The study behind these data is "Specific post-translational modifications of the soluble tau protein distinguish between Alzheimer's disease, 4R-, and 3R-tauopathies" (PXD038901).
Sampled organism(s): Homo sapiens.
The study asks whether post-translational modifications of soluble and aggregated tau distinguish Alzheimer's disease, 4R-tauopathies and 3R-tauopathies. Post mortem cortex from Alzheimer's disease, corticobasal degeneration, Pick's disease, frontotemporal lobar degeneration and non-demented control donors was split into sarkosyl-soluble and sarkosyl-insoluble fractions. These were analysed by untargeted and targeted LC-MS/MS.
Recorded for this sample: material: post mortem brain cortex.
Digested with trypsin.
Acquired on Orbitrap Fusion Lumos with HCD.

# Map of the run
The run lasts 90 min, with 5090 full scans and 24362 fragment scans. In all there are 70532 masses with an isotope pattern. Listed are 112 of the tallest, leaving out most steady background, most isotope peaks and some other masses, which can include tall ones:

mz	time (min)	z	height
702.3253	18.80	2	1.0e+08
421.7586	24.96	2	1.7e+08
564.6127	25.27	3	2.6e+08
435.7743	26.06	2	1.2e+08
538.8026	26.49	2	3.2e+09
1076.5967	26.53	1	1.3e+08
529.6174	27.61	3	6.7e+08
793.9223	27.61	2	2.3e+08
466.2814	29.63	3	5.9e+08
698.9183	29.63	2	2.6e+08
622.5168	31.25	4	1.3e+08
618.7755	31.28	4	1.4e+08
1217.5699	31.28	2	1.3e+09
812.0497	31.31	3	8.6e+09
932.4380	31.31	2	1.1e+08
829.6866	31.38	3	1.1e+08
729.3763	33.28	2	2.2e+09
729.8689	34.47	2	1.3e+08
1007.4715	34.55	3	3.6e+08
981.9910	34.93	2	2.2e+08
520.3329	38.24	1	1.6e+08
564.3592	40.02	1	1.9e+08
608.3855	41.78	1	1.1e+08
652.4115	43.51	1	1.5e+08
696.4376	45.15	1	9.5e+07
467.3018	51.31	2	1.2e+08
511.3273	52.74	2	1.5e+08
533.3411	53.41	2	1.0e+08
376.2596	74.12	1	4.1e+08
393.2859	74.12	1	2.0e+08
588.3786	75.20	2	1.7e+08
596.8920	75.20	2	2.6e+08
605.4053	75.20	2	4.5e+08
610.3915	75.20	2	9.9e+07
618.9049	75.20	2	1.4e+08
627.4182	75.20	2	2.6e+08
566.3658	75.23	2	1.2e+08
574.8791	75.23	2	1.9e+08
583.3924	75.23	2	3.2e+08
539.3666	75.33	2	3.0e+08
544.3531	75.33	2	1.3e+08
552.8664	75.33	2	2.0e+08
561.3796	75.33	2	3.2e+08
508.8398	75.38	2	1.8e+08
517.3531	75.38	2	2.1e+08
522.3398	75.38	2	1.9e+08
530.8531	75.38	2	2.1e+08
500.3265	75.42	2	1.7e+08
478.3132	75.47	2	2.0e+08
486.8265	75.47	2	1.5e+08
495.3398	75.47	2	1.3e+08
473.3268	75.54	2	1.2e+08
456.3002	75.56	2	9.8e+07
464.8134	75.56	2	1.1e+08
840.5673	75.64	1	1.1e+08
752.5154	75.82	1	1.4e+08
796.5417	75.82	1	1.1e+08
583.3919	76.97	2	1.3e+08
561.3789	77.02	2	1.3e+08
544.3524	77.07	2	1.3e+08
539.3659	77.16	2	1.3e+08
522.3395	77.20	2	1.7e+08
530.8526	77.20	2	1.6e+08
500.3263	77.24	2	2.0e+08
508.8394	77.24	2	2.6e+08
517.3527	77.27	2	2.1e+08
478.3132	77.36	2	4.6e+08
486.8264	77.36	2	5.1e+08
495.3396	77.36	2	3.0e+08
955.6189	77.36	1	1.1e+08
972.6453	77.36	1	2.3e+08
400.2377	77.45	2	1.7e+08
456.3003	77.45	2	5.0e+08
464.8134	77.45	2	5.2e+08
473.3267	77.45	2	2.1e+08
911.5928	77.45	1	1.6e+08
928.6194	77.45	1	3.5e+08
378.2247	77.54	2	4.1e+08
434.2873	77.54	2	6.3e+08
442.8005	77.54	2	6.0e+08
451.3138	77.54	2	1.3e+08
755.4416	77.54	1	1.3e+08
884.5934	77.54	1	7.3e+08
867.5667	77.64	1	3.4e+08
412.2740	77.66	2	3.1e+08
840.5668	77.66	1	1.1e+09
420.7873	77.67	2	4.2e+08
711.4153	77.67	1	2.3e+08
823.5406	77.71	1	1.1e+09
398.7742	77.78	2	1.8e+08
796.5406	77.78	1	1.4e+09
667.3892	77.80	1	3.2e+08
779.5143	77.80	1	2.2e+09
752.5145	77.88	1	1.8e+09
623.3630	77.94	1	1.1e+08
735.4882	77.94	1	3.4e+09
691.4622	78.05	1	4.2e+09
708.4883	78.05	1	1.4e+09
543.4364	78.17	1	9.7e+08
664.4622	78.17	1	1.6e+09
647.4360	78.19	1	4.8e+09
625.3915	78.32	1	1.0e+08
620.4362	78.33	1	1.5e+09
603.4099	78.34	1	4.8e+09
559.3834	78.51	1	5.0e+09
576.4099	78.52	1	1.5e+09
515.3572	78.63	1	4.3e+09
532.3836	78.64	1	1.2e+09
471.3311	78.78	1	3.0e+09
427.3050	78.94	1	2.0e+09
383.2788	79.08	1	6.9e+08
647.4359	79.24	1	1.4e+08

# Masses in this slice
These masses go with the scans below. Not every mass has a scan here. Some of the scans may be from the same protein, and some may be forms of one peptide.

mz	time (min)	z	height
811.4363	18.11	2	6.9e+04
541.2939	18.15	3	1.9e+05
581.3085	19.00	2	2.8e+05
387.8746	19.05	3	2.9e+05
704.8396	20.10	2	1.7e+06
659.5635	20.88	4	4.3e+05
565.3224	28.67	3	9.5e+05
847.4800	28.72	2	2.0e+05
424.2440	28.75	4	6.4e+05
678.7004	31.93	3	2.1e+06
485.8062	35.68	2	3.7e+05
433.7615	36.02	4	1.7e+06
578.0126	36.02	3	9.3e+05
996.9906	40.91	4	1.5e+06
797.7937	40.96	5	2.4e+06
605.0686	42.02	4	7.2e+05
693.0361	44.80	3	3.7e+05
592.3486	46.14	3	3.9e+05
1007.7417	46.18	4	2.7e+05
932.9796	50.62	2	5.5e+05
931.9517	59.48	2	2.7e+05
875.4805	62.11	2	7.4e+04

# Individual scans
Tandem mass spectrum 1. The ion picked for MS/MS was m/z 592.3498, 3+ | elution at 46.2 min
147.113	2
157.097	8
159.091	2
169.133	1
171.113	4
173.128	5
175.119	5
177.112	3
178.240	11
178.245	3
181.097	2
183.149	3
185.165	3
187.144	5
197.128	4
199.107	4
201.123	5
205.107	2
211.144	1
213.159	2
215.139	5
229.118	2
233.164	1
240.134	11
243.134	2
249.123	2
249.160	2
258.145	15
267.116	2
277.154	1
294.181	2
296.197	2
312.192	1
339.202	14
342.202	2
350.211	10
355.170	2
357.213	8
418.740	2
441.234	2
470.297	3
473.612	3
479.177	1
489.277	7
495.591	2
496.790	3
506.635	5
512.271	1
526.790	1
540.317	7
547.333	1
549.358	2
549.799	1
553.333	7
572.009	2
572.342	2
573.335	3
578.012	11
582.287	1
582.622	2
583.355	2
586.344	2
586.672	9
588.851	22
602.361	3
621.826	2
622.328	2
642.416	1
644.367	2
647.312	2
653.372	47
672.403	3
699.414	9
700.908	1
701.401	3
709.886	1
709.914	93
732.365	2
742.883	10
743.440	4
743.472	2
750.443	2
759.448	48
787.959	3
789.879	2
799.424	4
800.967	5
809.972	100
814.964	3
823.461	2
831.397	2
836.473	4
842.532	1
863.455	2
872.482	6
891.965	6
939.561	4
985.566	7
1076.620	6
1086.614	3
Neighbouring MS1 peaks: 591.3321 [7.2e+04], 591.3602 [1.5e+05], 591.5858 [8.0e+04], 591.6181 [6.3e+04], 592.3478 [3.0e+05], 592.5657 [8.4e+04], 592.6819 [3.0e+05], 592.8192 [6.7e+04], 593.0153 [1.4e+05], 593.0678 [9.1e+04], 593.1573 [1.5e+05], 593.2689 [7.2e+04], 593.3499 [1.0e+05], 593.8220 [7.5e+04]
Proposed peptides:
  (+43.01)-ITVLEALRHPIQVSR (0.80)
  something else (0.20)
Peaks accounted for:
- 809.972: y14++
- 709.914: y12++
- 759.448: y13++
- 653.372: y11++
- 588.851: y10++
- 258.145: b2
- 339.202: b3-H2O
- 240.134: b2-H2O
- 350.211: y6++
- 699.414: y6
- 586.672: precursor-NH3+++
- 357.213: b3
- 157.097: b1
- 489.277: y4
- 553.333: y9++
- 540.317: y14+++
- 1076.620: b9
- 215.139: LE-CO internal
- 201.123: TV internal
- 175.119: y1
- 506.635: y13+++
- 173.128: TV-CO internal
- 800.967: b14++
- 836.473: y7
- 939.561: b8
- 185.165: VL-CO internal
- 473.612: y12+++
- 183.149: PI-CO internal
- 701.401: y12-NH3++
- 496.790: y8++
- 470.297: b4
- 602.361: y5
- 213.159: VL internal
- 644.367: y11-H2O++
- 750.443: y13-H2O++
- 586.344: precursor-H2O+++
- 243.134: LE internal
- 342.202: VLE internal
- 418.740: y7++
- 211.144: PI internal
- 700.908: y12-H2O++

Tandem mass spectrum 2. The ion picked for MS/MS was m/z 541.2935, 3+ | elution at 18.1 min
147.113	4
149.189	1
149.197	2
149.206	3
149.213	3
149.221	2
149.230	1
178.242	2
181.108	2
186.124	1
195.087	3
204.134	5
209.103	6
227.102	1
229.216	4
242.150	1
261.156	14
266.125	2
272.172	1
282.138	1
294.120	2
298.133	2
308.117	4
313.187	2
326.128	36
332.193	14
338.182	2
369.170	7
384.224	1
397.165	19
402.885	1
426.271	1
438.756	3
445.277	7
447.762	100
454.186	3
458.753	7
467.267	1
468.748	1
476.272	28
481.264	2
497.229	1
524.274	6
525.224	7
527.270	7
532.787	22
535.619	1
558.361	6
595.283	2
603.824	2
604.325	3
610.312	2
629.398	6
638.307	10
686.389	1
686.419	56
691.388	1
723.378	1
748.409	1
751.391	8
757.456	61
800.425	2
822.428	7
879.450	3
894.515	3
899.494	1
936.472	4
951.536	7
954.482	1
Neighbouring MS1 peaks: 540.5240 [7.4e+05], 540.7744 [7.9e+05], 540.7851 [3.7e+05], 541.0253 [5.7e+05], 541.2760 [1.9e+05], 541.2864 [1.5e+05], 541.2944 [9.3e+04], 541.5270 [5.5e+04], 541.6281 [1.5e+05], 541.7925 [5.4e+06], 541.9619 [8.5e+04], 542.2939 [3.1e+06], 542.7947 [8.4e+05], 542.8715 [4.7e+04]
Proposed peptides:
  RVTVTEGGVKQEYR (0.90)
Peaks accounted for:
- 338.182: y2
- 595.283: y4
- 800.425: b8
- 686.389: b6
- 468.748: y8++
- 899.494: b9
- 723.378: y5
- 535.619: precursor-NH3+++
Likely interfering peptide: MGHAGAIIAGGK/2 at m/z 541.79, with y1 147.113, y2 204.134, y3 261.156, b3 326.128, y4 332.193, b4 397.165, y5 445.277, b5 454.186, b6 525.224, y6 558.361, y7 629.398, b7 638.307, y8 686.419, b8 751.391, y9 757.456, b9 822.428, b10 879.450, y10 894.515, b11 936.472, y11 951.536

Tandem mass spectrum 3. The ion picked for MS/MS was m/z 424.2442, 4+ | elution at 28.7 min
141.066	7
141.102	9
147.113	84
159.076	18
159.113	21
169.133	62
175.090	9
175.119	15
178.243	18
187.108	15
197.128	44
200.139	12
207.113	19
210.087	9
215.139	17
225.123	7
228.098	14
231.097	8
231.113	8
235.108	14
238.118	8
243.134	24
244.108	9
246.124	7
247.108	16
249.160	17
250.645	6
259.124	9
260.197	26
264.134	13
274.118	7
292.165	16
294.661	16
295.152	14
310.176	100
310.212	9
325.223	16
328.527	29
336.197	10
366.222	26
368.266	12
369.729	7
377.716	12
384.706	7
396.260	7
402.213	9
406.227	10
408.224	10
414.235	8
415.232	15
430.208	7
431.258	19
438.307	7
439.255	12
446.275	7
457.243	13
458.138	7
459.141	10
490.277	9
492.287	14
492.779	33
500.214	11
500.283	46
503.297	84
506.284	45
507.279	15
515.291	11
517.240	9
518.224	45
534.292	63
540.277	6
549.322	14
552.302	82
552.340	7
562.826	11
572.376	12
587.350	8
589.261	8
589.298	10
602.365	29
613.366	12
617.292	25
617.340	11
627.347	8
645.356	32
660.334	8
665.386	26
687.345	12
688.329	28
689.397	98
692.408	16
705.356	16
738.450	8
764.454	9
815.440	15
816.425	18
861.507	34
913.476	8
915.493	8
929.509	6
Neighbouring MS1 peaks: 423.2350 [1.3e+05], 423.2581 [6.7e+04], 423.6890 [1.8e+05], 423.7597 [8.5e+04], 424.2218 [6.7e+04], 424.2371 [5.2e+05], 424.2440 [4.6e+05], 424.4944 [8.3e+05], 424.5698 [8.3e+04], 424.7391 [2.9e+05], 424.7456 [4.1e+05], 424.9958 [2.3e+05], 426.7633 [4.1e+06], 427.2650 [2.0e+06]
Proposed peptides:
  QYKDVAKPVIELYK (0.99)
Peaks accounted for:
- 310.176: y2
- 147.113: y1
- 552.302: y4
- 534.292: y4-H2O
- 518.224: b4-NH3
- 506.284: b9-H2O++
- 861.507: y7
- 688.329: b6-NH3
- 665.386: y5
- 617.292: b5-NH3
- 431.258: y7++
- 816.425: b7-NH3
- 292.165: y2-H2O
- 325.223: KPV internal
- 705.356: b6
- 815.440: b7-H2O
- 457.243: b8-NH3++
- 264.134: a2
- 439.255: PVIE internal
- 687.345: b6-H2O
- 562.826: b10-H2O++
- 515.291: b9++
- 408.224: b7-H2O++
- 310.212: PVI internal
- 402.213: b3-H2O
- 764.454: y6
- 259.124: b4-H2O++
- 517.240: b4-H2O
- 913.476: b8-NH3
- 414.235: KDVA internal
- 627.347: b11-H2O++
- 438.307: KPVI internal
- 274.118: b2-H2O
- 552.340: PVIEL internal
- 396.260: VAKP internal

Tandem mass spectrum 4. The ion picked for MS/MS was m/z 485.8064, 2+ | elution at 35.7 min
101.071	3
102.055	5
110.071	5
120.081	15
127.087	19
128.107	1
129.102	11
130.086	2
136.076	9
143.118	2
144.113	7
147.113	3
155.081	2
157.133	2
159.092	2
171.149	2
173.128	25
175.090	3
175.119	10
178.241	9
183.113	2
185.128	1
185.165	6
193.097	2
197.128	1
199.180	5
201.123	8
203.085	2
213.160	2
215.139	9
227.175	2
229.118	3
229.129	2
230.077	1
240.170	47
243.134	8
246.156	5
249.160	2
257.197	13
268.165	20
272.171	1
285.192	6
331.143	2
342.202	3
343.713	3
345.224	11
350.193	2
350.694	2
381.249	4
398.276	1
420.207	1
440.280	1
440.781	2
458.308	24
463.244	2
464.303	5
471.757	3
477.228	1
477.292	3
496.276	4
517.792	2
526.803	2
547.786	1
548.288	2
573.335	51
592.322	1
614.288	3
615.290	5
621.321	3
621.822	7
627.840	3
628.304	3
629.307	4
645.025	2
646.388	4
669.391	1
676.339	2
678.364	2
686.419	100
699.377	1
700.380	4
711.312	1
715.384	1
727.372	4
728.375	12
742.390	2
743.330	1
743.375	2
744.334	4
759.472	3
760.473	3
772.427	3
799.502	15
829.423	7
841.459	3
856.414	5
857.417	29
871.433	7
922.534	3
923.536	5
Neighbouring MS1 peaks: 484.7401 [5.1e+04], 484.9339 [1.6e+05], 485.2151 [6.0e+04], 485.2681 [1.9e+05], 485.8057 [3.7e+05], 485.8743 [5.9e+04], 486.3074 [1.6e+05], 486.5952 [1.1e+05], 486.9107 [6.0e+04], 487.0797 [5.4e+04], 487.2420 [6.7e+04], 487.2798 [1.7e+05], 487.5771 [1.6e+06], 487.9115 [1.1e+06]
Proposed peptides: no peptide assigned

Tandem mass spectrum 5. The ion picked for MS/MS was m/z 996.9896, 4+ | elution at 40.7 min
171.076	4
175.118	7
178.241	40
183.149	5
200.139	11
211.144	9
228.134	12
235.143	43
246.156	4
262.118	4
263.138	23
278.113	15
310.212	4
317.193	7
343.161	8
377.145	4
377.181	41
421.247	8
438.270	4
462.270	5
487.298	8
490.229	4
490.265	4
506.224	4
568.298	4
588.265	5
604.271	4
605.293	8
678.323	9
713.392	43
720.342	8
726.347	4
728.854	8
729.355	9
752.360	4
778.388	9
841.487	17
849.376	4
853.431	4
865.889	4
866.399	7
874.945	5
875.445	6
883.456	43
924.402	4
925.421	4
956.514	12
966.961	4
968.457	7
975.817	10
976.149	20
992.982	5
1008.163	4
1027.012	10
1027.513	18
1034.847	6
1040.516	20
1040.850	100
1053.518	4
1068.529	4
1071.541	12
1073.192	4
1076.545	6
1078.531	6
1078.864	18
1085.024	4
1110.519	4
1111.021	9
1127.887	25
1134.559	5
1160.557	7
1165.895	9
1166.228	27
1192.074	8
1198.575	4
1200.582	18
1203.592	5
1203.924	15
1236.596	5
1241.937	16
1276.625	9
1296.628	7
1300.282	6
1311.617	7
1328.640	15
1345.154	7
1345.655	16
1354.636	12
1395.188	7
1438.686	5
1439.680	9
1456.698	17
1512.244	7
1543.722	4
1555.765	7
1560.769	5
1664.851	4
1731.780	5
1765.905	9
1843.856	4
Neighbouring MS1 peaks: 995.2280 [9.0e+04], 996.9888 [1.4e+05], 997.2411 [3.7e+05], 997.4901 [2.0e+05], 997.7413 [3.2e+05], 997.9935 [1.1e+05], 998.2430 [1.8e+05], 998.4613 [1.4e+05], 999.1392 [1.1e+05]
Proposed peptides:
  VYNLDFNPPHVHGIDDVTGEPLVQQEDDKPEAVAAR (0.99)
Peaks accounted for:
- 235.143: a2
- 713.392: y7
- 883.456: y16++
- 377.181: b3
- 1166.228: y32+++ iso1
- 263.138: b2
- 1040.516: y29+++
- 976.149: y27+++ iso1
- 1200.582: y11
- 1078.864: y30+++ iso1
- 1027.513: y19++ iso1
- 841.487: y8
- 1456.698: y13
- 1345.655: y25++ iso1
- 278.113: YN internal
- 1203.924: y33+++ iso1
- 1328.640: y12
- 228.134: NL internal
- 1071.541: y10
- 956.514: y9
- 200.139: NL-CO internal
- 1027.012: y19++
- 975.817: y27+++
- 1276.625: y24++
- 211.144: PL internal
- 778.388: y14++
- 729.355: y13++ iso1
- 1165.895: y32+++
- 1765.905: y16
- 1111.021: b20++ iso1
- 1439.680: y13-NH3
- 343.161: NLD internal
- 728.854: y13++
- 421.247: y8++
- 720.342: y13-NH3++
- 605.293: b5
- 487.298: y5
- 1345.154: y25++
- 1296.628: b11
- 1555.765: y14
- 175.118: y1
- 866.399: b7
- 317.193: y3
- 1311.617: y12-NH3
- 1076.545: y20++
- 1078.531: y30+++
- 875.445: y16-NH3++ iso1
- 183.149: PL-CO internal
- 874.945: y16-NH3++
- 462.270: a4
- 1438.686: y13-H2O
- 588.265: b5-NH3
- 1203.592: y33+++
- 568.298: PPHVH internal
- 506.224: YNLD internal
- 490.229: NLDF internal
- 377.145: DFN internal
- 262.118: FN internal
- 752.360: b6
- 849.376: b7-NH3
- 310.212: PLV internal
- 1008.163: y28+++
- 438.270: PLVQ internal
- 246.156: y2
- 1110.519: b20++
- 966.961: b17++
- 490.265: b4

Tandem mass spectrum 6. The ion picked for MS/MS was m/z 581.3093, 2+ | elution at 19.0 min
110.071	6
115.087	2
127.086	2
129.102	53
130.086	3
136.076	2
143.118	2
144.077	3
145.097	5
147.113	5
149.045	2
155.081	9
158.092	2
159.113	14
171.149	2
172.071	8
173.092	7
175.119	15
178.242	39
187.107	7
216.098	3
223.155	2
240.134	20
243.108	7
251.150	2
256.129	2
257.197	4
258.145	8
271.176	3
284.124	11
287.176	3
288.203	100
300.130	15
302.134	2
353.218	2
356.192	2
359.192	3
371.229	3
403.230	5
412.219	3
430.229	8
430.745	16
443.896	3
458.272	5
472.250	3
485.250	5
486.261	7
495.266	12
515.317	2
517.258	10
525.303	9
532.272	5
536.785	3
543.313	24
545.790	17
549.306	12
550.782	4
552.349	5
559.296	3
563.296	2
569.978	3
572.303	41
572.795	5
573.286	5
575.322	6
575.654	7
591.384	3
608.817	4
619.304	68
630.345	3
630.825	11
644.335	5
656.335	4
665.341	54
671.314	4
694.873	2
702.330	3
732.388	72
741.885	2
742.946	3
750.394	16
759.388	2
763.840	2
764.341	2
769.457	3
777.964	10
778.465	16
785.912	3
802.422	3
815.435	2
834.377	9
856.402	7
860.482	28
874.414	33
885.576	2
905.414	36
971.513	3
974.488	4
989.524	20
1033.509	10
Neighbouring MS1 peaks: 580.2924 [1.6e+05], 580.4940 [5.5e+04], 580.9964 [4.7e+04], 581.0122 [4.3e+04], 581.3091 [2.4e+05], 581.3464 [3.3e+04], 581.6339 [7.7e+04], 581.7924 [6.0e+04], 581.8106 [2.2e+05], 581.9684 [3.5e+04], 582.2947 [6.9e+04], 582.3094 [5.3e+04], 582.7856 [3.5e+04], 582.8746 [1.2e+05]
Proposed peptides:
  ATEKISEDLR (0.99)
Peaks accounted for:
- 288.203: y2
- 732.388: y6
- 619.304: y5
- 572.303: precursor-H2O++
- 874.414: b8
- 860.482: y7
- 543.313: b5
- 240.134: EK-H2O internal
- 989.524: y8
- 545.790: y9++
- 430.745: y7++
- 175.119: y1
- 495.266: y8++
- 284.124: b3-H2O
- 155.081: b2-H2O
- 525.303: b5-H2O
- 430.229: b4
- 258.145: EK internal
- 486.261: y8-H2O++
- 856.402: b8-H2O
- 173.092: b2
- 403.230: y3
- 145.097: a2
- 485.250: b9-H2O++
- 572.795: precursor-NH3++
- 532.272: y4
- 630.345: b6
- 971.513: y8-H2O
- 412.219: b4-H2O
- 536.785: y9-H2O++
- 271.176: y2-NH3
- 359.192: TEK internal
- 371.229: EKI internal
- 759.388: b7
- 515.317: a5
- 302.134: b3
- 353.218: EKI-H2O internal
- 158.092: y1-NH3

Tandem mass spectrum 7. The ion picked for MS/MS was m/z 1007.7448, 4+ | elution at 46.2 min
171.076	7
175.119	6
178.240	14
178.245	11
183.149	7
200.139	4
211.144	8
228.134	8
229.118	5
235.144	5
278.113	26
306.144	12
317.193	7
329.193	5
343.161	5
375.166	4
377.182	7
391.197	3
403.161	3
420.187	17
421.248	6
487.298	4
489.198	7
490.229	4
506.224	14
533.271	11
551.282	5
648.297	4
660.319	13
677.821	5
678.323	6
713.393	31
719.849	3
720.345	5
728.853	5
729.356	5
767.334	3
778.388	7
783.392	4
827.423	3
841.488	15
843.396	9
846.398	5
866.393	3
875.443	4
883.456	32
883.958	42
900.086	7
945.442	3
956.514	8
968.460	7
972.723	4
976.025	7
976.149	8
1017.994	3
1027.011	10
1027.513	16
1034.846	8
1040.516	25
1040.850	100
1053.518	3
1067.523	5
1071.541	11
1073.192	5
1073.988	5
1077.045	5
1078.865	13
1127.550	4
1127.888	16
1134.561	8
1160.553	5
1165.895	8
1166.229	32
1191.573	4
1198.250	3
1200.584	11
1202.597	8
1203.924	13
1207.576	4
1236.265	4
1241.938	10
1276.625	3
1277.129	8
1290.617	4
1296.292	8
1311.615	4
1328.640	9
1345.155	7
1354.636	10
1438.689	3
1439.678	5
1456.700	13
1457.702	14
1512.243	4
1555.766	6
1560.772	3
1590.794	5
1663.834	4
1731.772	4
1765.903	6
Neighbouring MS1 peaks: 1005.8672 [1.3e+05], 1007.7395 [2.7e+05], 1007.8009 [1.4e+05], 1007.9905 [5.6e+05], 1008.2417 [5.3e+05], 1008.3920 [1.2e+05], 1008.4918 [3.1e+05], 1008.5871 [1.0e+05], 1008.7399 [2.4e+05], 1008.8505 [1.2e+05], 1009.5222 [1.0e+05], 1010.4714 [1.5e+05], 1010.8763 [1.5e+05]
Relative to scan 5, this peptide measures about 43.02 Da heavier. Recurring here: scan 5's y14++, y16, y16++, y19++, y24++, y25++, y29+++ and y32+++.
Proposed peptides:
  (+43.01)-VYNLDFNPPHVHGIDDVTGEPLVQQEDDKPEAVAAR (0.90)
Peaks accounted for:
- 883.958: y16++ iso1
- 883.456: y16++
- 713.393: y7
- 1040.516: y29+++
- 420.187: b3
- 1027.513: y19++ iso1
- 1127.888: y31+++ iso1
- 841.488: y8
- 506.224: YNLD internal
- 1457.702: y13 iso1
- 1456.700: y13
- 306.144: b2
- 533.271: b4
- 1200.584: y11
- 1071.541: y10
- 1027.011: y19++
- 1328.640: y12
- 1277.129: y24++ iso1
- 956.514: y9
- 1165.895: y32+++
- 317.193: y3
- 1345.155: y25++
- 778.388: y14++
- 175.119: y1
- 421.248: y8++
- 1765.903: y16
- 1555.766: y14
- 729.356: y13++ iso1
- 720.345: y13-NH3++
- 343.161: NLD internal
- 728.853: y13++
- 1439.678: y13-NH3
- 487.298: y5
- 1127.550: y31+++
- 1311.615: y12-NH3
- 1191.573: y22++
- 490.229: NLDF internal
- 648.297: b5
- 719.849: y13-H2O++
- 403.161: b3-NH3
- 391.197: YNL internal
- 1276.625: y24++
- 1438.689: y13-H2O

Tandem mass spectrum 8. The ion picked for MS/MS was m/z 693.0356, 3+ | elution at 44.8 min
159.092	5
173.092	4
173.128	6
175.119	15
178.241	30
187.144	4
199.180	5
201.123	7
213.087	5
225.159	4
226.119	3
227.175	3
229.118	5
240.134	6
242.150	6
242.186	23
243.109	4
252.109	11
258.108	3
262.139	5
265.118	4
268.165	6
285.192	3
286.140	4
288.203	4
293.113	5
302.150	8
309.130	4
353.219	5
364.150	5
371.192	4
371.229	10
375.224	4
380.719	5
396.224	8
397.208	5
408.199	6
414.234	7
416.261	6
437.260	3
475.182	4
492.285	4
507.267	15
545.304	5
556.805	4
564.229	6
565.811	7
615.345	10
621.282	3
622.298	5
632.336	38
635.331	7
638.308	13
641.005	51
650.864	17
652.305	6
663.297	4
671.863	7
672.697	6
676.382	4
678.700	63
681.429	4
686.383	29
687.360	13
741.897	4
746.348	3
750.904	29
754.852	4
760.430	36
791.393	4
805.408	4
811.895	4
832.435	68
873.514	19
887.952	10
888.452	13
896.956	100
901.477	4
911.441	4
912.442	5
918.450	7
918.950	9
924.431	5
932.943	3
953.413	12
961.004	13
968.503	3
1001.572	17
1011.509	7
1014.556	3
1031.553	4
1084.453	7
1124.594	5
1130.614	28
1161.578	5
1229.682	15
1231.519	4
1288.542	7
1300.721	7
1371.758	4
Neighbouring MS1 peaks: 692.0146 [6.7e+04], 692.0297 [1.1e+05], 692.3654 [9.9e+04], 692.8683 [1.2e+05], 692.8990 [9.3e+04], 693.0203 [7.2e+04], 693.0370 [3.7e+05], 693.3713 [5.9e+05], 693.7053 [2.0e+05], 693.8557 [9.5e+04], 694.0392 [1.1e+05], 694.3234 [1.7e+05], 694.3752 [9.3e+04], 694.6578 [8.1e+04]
Proposed peptides:
  (+43.01)-LKEYEAAVEQLKSEQIR (0.75)
  LK(+43.01)EYEAAVEQLKSEQIR (0.10)
  something else (0.15)
Positional isomers that this scan does not fully resolve.
Peaks accounted for, taking the likeliest candidate:
- 896.956: y15++
- 832.435: y14++
- 641.005: y16+++
- 632.336: y5
- 760.430: y6
- 686.383: y12++
- 750.904: y13++
- 1130.614: y9
- 242.186: LK internal
- 873.514: y7
- 650.864: y11++
- 1001.572: y8
- 175.119: y1
- 1229.682: y10
- 961.004: y16++
- 687.360: precursor-NH3+++
- 888.452: y15-NH3++
- 615.345: y10++
- 887.952: y15-H2O++
- 396.224: b3-H2O
- 414.234: b3
- 1300.721: y11
- 565.811: y9++
- 201.123: VE-CO internal
- 268.165: b2-NH3
- 242.150: QL internal
- 416.261: y3
- 545.304: y4
- 293.113: EY internal
- 364.150: YEA internal
- 397.208: b3-NH3
- 380.719: y6++
- 229.118: VE internal
- 741.897: y13-H2O++
- 371.192: EQL internal
- 1371.758: y12
- 492.285: y8-H2O++
- 265.118: EY-CO internal
- 288.203: y2
- 556.805: y9-H2O++
- 437.260: y7++
- 258.108: EQ internal
- 285.192: b2

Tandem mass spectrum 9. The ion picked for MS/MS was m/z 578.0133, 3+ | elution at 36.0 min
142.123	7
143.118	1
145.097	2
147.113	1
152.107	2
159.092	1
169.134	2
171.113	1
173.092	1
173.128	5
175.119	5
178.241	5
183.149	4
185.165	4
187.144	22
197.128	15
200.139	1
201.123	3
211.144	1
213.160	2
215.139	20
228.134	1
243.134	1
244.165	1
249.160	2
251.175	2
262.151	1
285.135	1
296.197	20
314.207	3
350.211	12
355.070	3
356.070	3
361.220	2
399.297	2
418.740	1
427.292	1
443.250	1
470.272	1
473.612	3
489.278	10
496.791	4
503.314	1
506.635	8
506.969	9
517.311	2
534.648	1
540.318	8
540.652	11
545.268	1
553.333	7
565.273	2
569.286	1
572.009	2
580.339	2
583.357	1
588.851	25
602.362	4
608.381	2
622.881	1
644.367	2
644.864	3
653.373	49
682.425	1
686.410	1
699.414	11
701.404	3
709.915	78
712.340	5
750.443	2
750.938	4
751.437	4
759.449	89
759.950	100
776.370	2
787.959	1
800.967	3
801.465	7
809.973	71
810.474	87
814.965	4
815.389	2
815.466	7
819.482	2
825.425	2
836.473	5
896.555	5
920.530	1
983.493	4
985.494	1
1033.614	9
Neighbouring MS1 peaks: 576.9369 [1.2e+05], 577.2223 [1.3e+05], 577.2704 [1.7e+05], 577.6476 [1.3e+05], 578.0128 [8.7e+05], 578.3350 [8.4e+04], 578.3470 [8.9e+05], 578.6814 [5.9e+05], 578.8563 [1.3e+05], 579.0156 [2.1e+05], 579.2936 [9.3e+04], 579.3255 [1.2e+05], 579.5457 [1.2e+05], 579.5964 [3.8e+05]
Proposed peptides:
  ITVLEALRHPIQVSR (0.99)
Peaks accounted for:
- 759.950: y13++ iso1
- 759.449: y13++
- 810.474: y14++ iso1
- 709.915: y12++
- 809.973: y14++
- 653.373: y11++
- 588.851: y10++
- 187.144: a2
- 215.139: b2
- 296.197: b3-H2O
- 197.128: b2-H2O
- 350.211: y6++
- 699.414: y6
- 540.652: y14+++ iso1
- 489.278: y4
- 506.969: y13+++ iso1
- 1033.614: b9
- 540.318: y14+++
- 506.635: y13+++
- 553.333: y9++
- 801.465: y14-NH3++
- 175.119: y1
- 896.555: b8
- 173.128: TV-CO internal
- 836.473: y7
- 496.791: y8++
- 751.437: y13-NH3++ iso1
- 602.362: y5
- 185.165: VL-CO internal
- 750.938: y13-NH3++
- 183.149: PI-CO internal
- 314.207: b3
- 800.967: y14-H2O++
- 201.123: TV internal
- 473.612: y12+++
- 701.404: y12-NH3++
- 644.864: y11-NH3++
- 572.009: precursor-H2O+++
- 644.367: y11-H2O++
- 213.160: VL internal
- 517.311: b9++
- 361.220: y3
- 399.297: a4
- 750.443: y13-H2O++
- 580.339: y10-NH3++
- 243.134: LE internal
- 443.250: TVLE internal
- 200.139: QV-CO internal
- 427.292: b4
- 418.740: y7++
- 228.134: QV internal
- 686.410: b12++
- 211.144: PI internal
- 262.151: y2
- 470.272: EALR internal
Likely interfering peptide: TAGTLFGEGFR/2 at m/z 578.29, with b2 173.092, y5 565.273, y6 712.340, y7 825.425, y9 983.493

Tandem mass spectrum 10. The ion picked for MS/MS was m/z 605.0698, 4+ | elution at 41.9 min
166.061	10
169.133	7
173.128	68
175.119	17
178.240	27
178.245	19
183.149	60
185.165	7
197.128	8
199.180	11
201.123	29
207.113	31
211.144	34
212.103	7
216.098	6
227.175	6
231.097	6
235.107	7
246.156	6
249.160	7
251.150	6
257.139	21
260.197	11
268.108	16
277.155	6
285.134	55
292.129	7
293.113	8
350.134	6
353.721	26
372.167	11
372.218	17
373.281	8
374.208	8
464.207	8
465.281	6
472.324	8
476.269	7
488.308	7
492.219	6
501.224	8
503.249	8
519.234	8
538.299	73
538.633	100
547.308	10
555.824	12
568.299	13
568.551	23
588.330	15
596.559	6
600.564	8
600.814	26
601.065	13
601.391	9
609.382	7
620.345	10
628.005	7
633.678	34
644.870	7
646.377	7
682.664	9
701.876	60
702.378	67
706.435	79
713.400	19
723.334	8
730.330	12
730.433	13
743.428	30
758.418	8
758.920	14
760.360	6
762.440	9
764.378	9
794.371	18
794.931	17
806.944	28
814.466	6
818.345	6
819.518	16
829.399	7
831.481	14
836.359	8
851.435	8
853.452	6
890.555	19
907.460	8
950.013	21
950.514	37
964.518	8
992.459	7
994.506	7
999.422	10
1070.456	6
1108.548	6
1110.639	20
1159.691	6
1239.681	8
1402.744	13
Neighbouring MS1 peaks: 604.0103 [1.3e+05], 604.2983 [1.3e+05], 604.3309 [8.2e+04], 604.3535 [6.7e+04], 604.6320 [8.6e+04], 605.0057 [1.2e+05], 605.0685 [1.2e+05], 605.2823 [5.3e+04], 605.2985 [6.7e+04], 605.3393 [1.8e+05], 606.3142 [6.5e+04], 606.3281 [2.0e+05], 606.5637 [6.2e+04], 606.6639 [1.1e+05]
Proposed peptides:
  FHSFPNVYHELSKTELDILK (0.99)
Peaks accounted for:
- 285.134: b2
- 950.514: y16++ iso1
- 633.678: y16+++
- 600.814: precursor-NH3++++
- 568.551: y19++++ iso1
- 257.139: a2
- 950.013: y16++
- 713.400: y12++
- 794.931: y13++
- 831.481: y7
- 568.299: y19++++
- 601.065: precursor-NH3++++ iso1
- 730.433: y6
- 730.330: b6
- 260.197: y2
- 372.167: b3
- 601.391: y5
- 373.281: y3
- 501.224: b4-H2O
- 600.564: precursor-H2O++++
- 519.234: b4
- 829.399: b7
- 644.870: y11++
- 488.308: y4
- 992.459: b8
- 1159.691: y10

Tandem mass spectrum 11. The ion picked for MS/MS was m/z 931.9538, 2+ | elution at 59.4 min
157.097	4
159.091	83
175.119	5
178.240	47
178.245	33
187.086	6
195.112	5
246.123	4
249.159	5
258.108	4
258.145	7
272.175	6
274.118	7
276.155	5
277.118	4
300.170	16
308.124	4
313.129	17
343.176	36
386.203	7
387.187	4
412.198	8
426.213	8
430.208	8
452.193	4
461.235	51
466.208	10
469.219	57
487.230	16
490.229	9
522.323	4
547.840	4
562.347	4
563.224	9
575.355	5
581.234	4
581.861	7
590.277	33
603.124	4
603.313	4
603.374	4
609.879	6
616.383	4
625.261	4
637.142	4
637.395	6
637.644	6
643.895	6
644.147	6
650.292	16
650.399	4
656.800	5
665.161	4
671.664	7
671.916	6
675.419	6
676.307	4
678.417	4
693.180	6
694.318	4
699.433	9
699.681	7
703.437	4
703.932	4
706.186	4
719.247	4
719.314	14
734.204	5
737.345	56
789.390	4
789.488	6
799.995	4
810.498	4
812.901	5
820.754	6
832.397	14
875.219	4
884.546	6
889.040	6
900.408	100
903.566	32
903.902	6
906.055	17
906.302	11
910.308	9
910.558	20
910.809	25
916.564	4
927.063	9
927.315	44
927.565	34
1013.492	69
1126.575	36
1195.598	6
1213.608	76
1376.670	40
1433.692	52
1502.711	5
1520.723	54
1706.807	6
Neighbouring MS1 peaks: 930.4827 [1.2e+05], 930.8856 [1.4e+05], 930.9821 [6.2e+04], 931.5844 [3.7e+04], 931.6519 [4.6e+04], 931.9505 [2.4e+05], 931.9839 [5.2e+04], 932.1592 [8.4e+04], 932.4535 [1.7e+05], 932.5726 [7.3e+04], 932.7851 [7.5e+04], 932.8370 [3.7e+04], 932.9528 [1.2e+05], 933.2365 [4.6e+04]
Proposed peptides:
  (+43.01)-LWSGYSLLYFEGQEK (0.85)
  something else (0.15)
Peaks accounted for:
- 900.408: y7
- 159.091: immonium W
- 1213.608: y10
- 1013.492: y8
- 469.219: b4-H2O
- 737.345: y6
- 1520.723: y13
- 1433.692: y12
- 461.235: y4
- 1376.670: y11
- 343.176: b2
- 590.277: y5
- 487.230: b4
- 650.292: b5
- 832.397: b7-H2O
- 719.314: b6-H2O
- 430.208: b3
- 412.198: b3-H2O
- 258.145: y2-H2O
- 386.203: y3-H2O
- 274.118: WS internal
- 1706.807: y14
- 1195.598: y10-H2O
- 276.155: y2
- 1502.711: y13-H2O
- 277.118: FE internal
- 246.123: WS-CO internal
- 157.097: b1
- 387.187: y3-NH3
- 258.108: QE internal
- 308.124: SGY internal

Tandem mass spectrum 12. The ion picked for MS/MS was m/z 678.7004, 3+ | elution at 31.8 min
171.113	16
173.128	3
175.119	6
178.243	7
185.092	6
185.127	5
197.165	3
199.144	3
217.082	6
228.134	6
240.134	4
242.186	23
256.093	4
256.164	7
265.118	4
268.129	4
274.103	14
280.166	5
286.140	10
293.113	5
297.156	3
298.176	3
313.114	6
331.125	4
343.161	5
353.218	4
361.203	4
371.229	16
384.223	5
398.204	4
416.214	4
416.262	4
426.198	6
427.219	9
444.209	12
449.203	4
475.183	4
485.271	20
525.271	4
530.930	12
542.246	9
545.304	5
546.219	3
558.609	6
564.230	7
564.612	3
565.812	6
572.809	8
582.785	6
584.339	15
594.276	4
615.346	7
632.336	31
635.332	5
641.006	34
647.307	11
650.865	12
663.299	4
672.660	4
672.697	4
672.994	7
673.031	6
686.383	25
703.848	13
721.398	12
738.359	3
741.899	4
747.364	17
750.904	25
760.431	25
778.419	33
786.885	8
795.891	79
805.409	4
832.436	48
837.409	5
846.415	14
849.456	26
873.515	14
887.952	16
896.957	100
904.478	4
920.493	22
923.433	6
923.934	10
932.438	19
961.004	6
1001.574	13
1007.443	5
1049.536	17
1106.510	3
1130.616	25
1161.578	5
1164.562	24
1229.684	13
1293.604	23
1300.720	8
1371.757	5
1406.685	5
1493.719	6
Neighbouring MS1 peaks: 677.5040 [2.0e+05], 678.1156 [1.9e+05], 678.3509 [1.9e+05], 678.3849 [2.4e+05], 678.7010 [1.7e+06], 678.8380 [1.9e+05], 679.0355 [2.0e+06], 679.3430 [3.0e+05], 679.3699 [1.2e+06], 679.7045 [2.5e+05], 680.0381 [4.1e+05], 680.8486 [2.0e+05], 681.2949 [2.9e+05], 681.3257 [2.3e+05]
Proposed peptides:
  LKEYEAAVEQLKSEQIR (0.99)
Peaks accounted for:
- 896.957: y15++
- 832.436: y14++
- 641.006: y16+++
- 632.336: y5
- 1130.616: y9
- 686.383: y12++
- 750.904: y13++
- 760.431: y6
- 242.186: b2
- 887.952: y15-H2O++
- 371.229: b3
- 873.515: y7
- 1229.684: y10
- 1001.574: y8
- 650.865: y11++
- 1300.720: y11
- 615.346: y10++
- 961.004: y16++
- 673.031: precursor-NH3+++
- 565.812: y9++
- 175.119: y1
- 1161.578: b10
- 1371.757: y12
- 545.304: y4
- 805.409: b7
- 672.697: precursor-H2O+++
- 353.218: b3-H2O
- 416.262: y3
- 904.478: b8
- 741.899: y13-H2O++

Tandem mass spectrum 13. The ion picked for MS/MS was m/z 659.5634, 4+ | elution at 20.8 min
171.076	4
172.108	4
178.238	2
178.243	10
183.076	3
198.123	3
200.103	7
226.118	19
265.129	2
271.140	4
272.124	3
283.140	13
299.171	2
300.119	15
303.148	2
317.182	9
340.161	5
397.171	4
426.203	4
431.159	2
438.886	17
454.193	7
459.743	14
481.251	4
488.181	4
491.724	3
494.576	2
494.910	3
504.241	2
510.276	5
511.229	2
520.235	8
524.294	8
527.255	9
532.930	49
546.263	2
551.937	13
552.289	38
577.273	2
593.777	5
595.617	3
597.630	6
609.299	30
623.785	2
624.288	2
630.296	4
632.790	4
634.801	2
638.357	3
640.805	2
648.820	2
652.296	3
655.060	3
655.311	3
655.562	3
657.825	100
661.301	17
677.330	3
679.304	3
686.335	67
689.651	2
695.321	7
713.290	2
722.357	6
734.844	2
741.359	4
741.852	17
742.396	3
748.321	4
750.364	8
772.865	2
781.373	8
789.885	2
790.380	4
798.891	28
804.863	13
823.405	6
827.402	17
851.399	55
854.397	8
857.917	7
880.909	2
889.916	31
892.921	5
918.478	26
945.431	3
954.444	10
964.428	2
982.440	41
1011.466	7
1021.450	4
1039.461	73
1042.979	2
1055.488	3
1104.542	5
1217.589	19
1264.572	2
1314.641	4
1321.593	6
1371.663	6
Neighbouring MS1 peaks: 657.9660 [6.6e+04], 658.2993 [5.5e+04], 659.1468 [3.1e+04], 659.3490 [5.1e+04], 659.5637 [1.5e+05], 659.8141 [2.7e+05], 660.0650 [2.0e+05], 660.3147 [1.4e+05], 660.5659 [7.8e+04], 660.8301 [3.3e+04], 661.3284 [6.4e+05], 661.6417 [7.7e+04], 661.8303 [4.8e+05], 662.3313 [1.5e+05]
Proposed peptides:
  RGPP(+15.99)GAP(+15.99)GEMGPQGPP(+15.99)GEP(+15.99)GFRGAP(+15.99)GK (0.65)
  something else (0.35)
Peaks accounted for:
- 657.825: y13++
- 1039.461: b11
- 686.335: y14++
- 851.399: b9
- 532.930: y16+++
- 982.440: b10
- 552.289: b6
- 609.299: y12++
- 798.891: y16++
- 918.478: y9
- 1217.589: y12
- 226.118: PQ internal
- 827.402: y17++
- 661.301: b14++
- 741.852: y15-NH3++
- 438.886: y13+++
- 300.119: P(+15.99)GE internal
- 459.743: y9++
- 283.140: GPQ internal
- 551.937: y17+++
- 954.444: a10
- 317.182: y3
- 750.364: y15++
- 524.294: a6
- 520.235: b11++
- 1011.466: a11
- 695.321: y21+++
- 1321.593: b14
- 823.405: a9
- 722.357: b8
- 1371.663: y14
- 340.161: GPQG internal
- 1104.542: y11
- 892.921: y18++
- 1021.450: b11-H2O
- 1314.641: y13
- 790.380: y16-NH3++
- 426.203: b9++
- 397.171: PP(+15.99)GE internal
- 488.181: P(+15.99)GEMG internal
- 481.251: b5
- 632.790: b13++
- 171.076: P(+15.99)G internal
- 741.359: y15-H2O++
- 198.123: PQ-CO internal
- 677.330: y14-H2O++
- 655.311: precursor-NH3++++
- 655.562: precursor-NH3++++ iso1
- 655.060: precursor-H2O++++
- 491.724: b10++
- 652.296: b14-H2O++
- 595.617: y18+++
- 431.159: P(+15.99)GEM internal
- 511.229: b11-H2O++
- 1264.572: b13
- 964.428: b10-H2O
- 648.820: y13-H2O++
- 624.288: b13-H2O++ iso1
- 299.171: y3-H2O
- 623.785: b13-H2O++
- 789.885: y16-H2O++

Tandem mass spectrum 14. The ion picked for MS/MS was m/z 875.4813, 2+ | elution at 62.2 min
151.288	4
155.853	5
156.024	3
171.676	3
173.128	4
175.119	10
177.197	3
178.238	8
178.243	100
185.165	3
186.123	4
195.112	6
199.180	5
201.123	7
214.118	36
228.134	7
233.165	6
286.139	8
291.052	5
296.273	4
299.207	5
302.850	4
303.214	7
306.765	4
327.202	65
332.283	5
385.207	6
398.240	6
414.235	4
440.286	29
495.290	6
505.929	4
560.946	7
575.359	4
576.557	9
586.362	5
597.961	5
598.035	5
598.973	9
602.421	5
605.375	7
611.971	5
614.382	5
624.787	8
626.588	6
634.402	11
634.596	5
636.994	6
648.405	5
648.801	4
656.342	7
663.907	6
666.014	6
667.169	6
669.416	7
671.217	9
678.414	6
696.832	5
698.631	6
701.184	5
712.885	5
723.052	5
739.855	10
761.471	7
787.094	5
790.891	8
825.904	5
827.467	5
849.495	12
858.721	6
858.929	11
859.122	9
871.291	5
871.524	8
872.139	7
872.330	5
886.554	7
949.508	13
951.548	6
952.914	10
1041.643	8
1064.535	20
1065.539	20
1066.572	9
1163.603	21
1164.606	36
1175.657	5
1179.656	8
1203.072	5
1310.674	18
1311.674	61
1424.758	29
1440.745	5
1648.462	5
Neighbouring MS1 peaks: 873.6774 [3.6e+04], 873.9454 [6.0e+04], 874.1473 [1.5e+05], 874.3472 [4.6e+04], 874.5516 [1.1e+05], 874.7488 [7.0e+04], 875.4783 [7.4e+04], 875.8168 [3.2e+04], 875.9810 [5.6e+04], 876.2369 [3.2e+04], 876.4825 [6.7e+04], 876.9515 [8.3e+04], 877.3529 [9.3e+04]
Proposed peptides:
  (+43.01)-GLLLFVDEADAFLRK (0.80)
  something else (0.20)
Peaks accounted for:
- 327.202: b3
- 214.118: b2
- 440.286: b4
- 1163.603: y10
- 1065.539: y9 iso1
- 1064.535: y9
- 1310.674: y11
- 949.508: y8
- 634.402: y5
- 303.214: y2
- 299.207: a3
- 186.123: a2

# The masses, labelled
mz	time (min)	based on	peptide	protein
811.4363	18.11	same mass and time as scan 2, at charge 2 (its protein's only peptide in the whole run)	RVTVTEGGVKQEYR	FBLL1 (rests on one peptide)
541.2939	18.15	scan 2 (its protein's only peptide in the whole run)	RVTVTEGGVKQEYR	FBLL1 (rests on one peptide)
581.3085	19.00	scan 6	ATEKISEDLR	ATAD3A (or a close relative)
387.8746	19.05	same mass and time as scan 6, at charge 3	ATEKISEDLR	ATAD3A (or a close relative)
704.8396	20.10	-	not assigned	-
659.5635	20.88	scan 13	RGPP(+15.99)GAP(+15.99)GEMGPQGPP(+15.99)GEP(+15.99)GFRGAP(+15.99)GK (uncertain)	COL4A2, if the peptide is right
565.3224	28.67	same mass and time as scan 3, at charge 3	QYKDVAKPVIELYK	AK4
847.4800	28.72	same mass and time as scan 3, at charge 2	QYKDVAKPVIELYK	AK4
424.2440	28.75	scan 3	QYKDVAKPVIELYK	AK4
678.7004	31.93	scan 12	LKEYEAAVEQLKSEQIR	ATAD3A (or a close relative)
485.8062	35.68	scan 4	not assigned	-
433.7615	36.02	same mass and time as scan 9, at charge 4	ITVLEALRHPIQVSR	ATAD3A (or a close relative)
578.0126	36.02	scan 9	ITVLEALRHPIQVSR	ATAD3A (or a close relative)
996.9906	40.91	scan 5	VYNLDFNPPHVHGIDDVTGEPLVQQEDDKPEAVAAR	AK4
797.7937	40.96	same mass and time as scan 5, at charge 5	VYNLDFNPPHVHGIDDVTGEPLVQQEDDKPEAVAAR	AK4
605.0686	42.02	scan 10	FHSFPNVYHELSKTELDILK	LYPLAL1
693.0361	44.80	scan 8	(+43.01)-LKEYEAAVEQLKSEQIR (site uncertain)	ATAD3A (or a close relative)
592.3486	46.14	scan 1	(+43.01)-ITVLEALRHPIQVSR (uncertain)	ATAD3A (or a close relative), if the peptide is right
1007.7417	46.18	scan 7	(+43.01)-VYNLDFNPPHVHGIDDVTGEPLVQQEDDKPEAVAAR	AK4
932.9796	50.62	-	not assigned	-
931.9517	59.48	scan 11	(+43.01)-LWSGYSLLYFEGQEK	COL4A2
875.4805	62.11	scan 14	(+43.01)-GLLLFVDEADAFLRK (uncertain)	ATAD3A (or a close relative), if the peptide is right

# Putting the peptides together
- Scans 3, 5 and 7: 2 peptides of Adenylate kinase 4, mitochondrial (AK4, P27144). These scans cover residues 135-170 and 173-186 of its 223 residues.
- Scans 6, 8, 9 and 12: 3 peptides of ATPase family AAA domain-containing protein 3A (ATAD3A, Q9NVI7). These scans cover residues 93-109, 291-305 and 421-430 of its 586 residues. Each could also come from a close relative. Scans 1 and 14 may belong here too.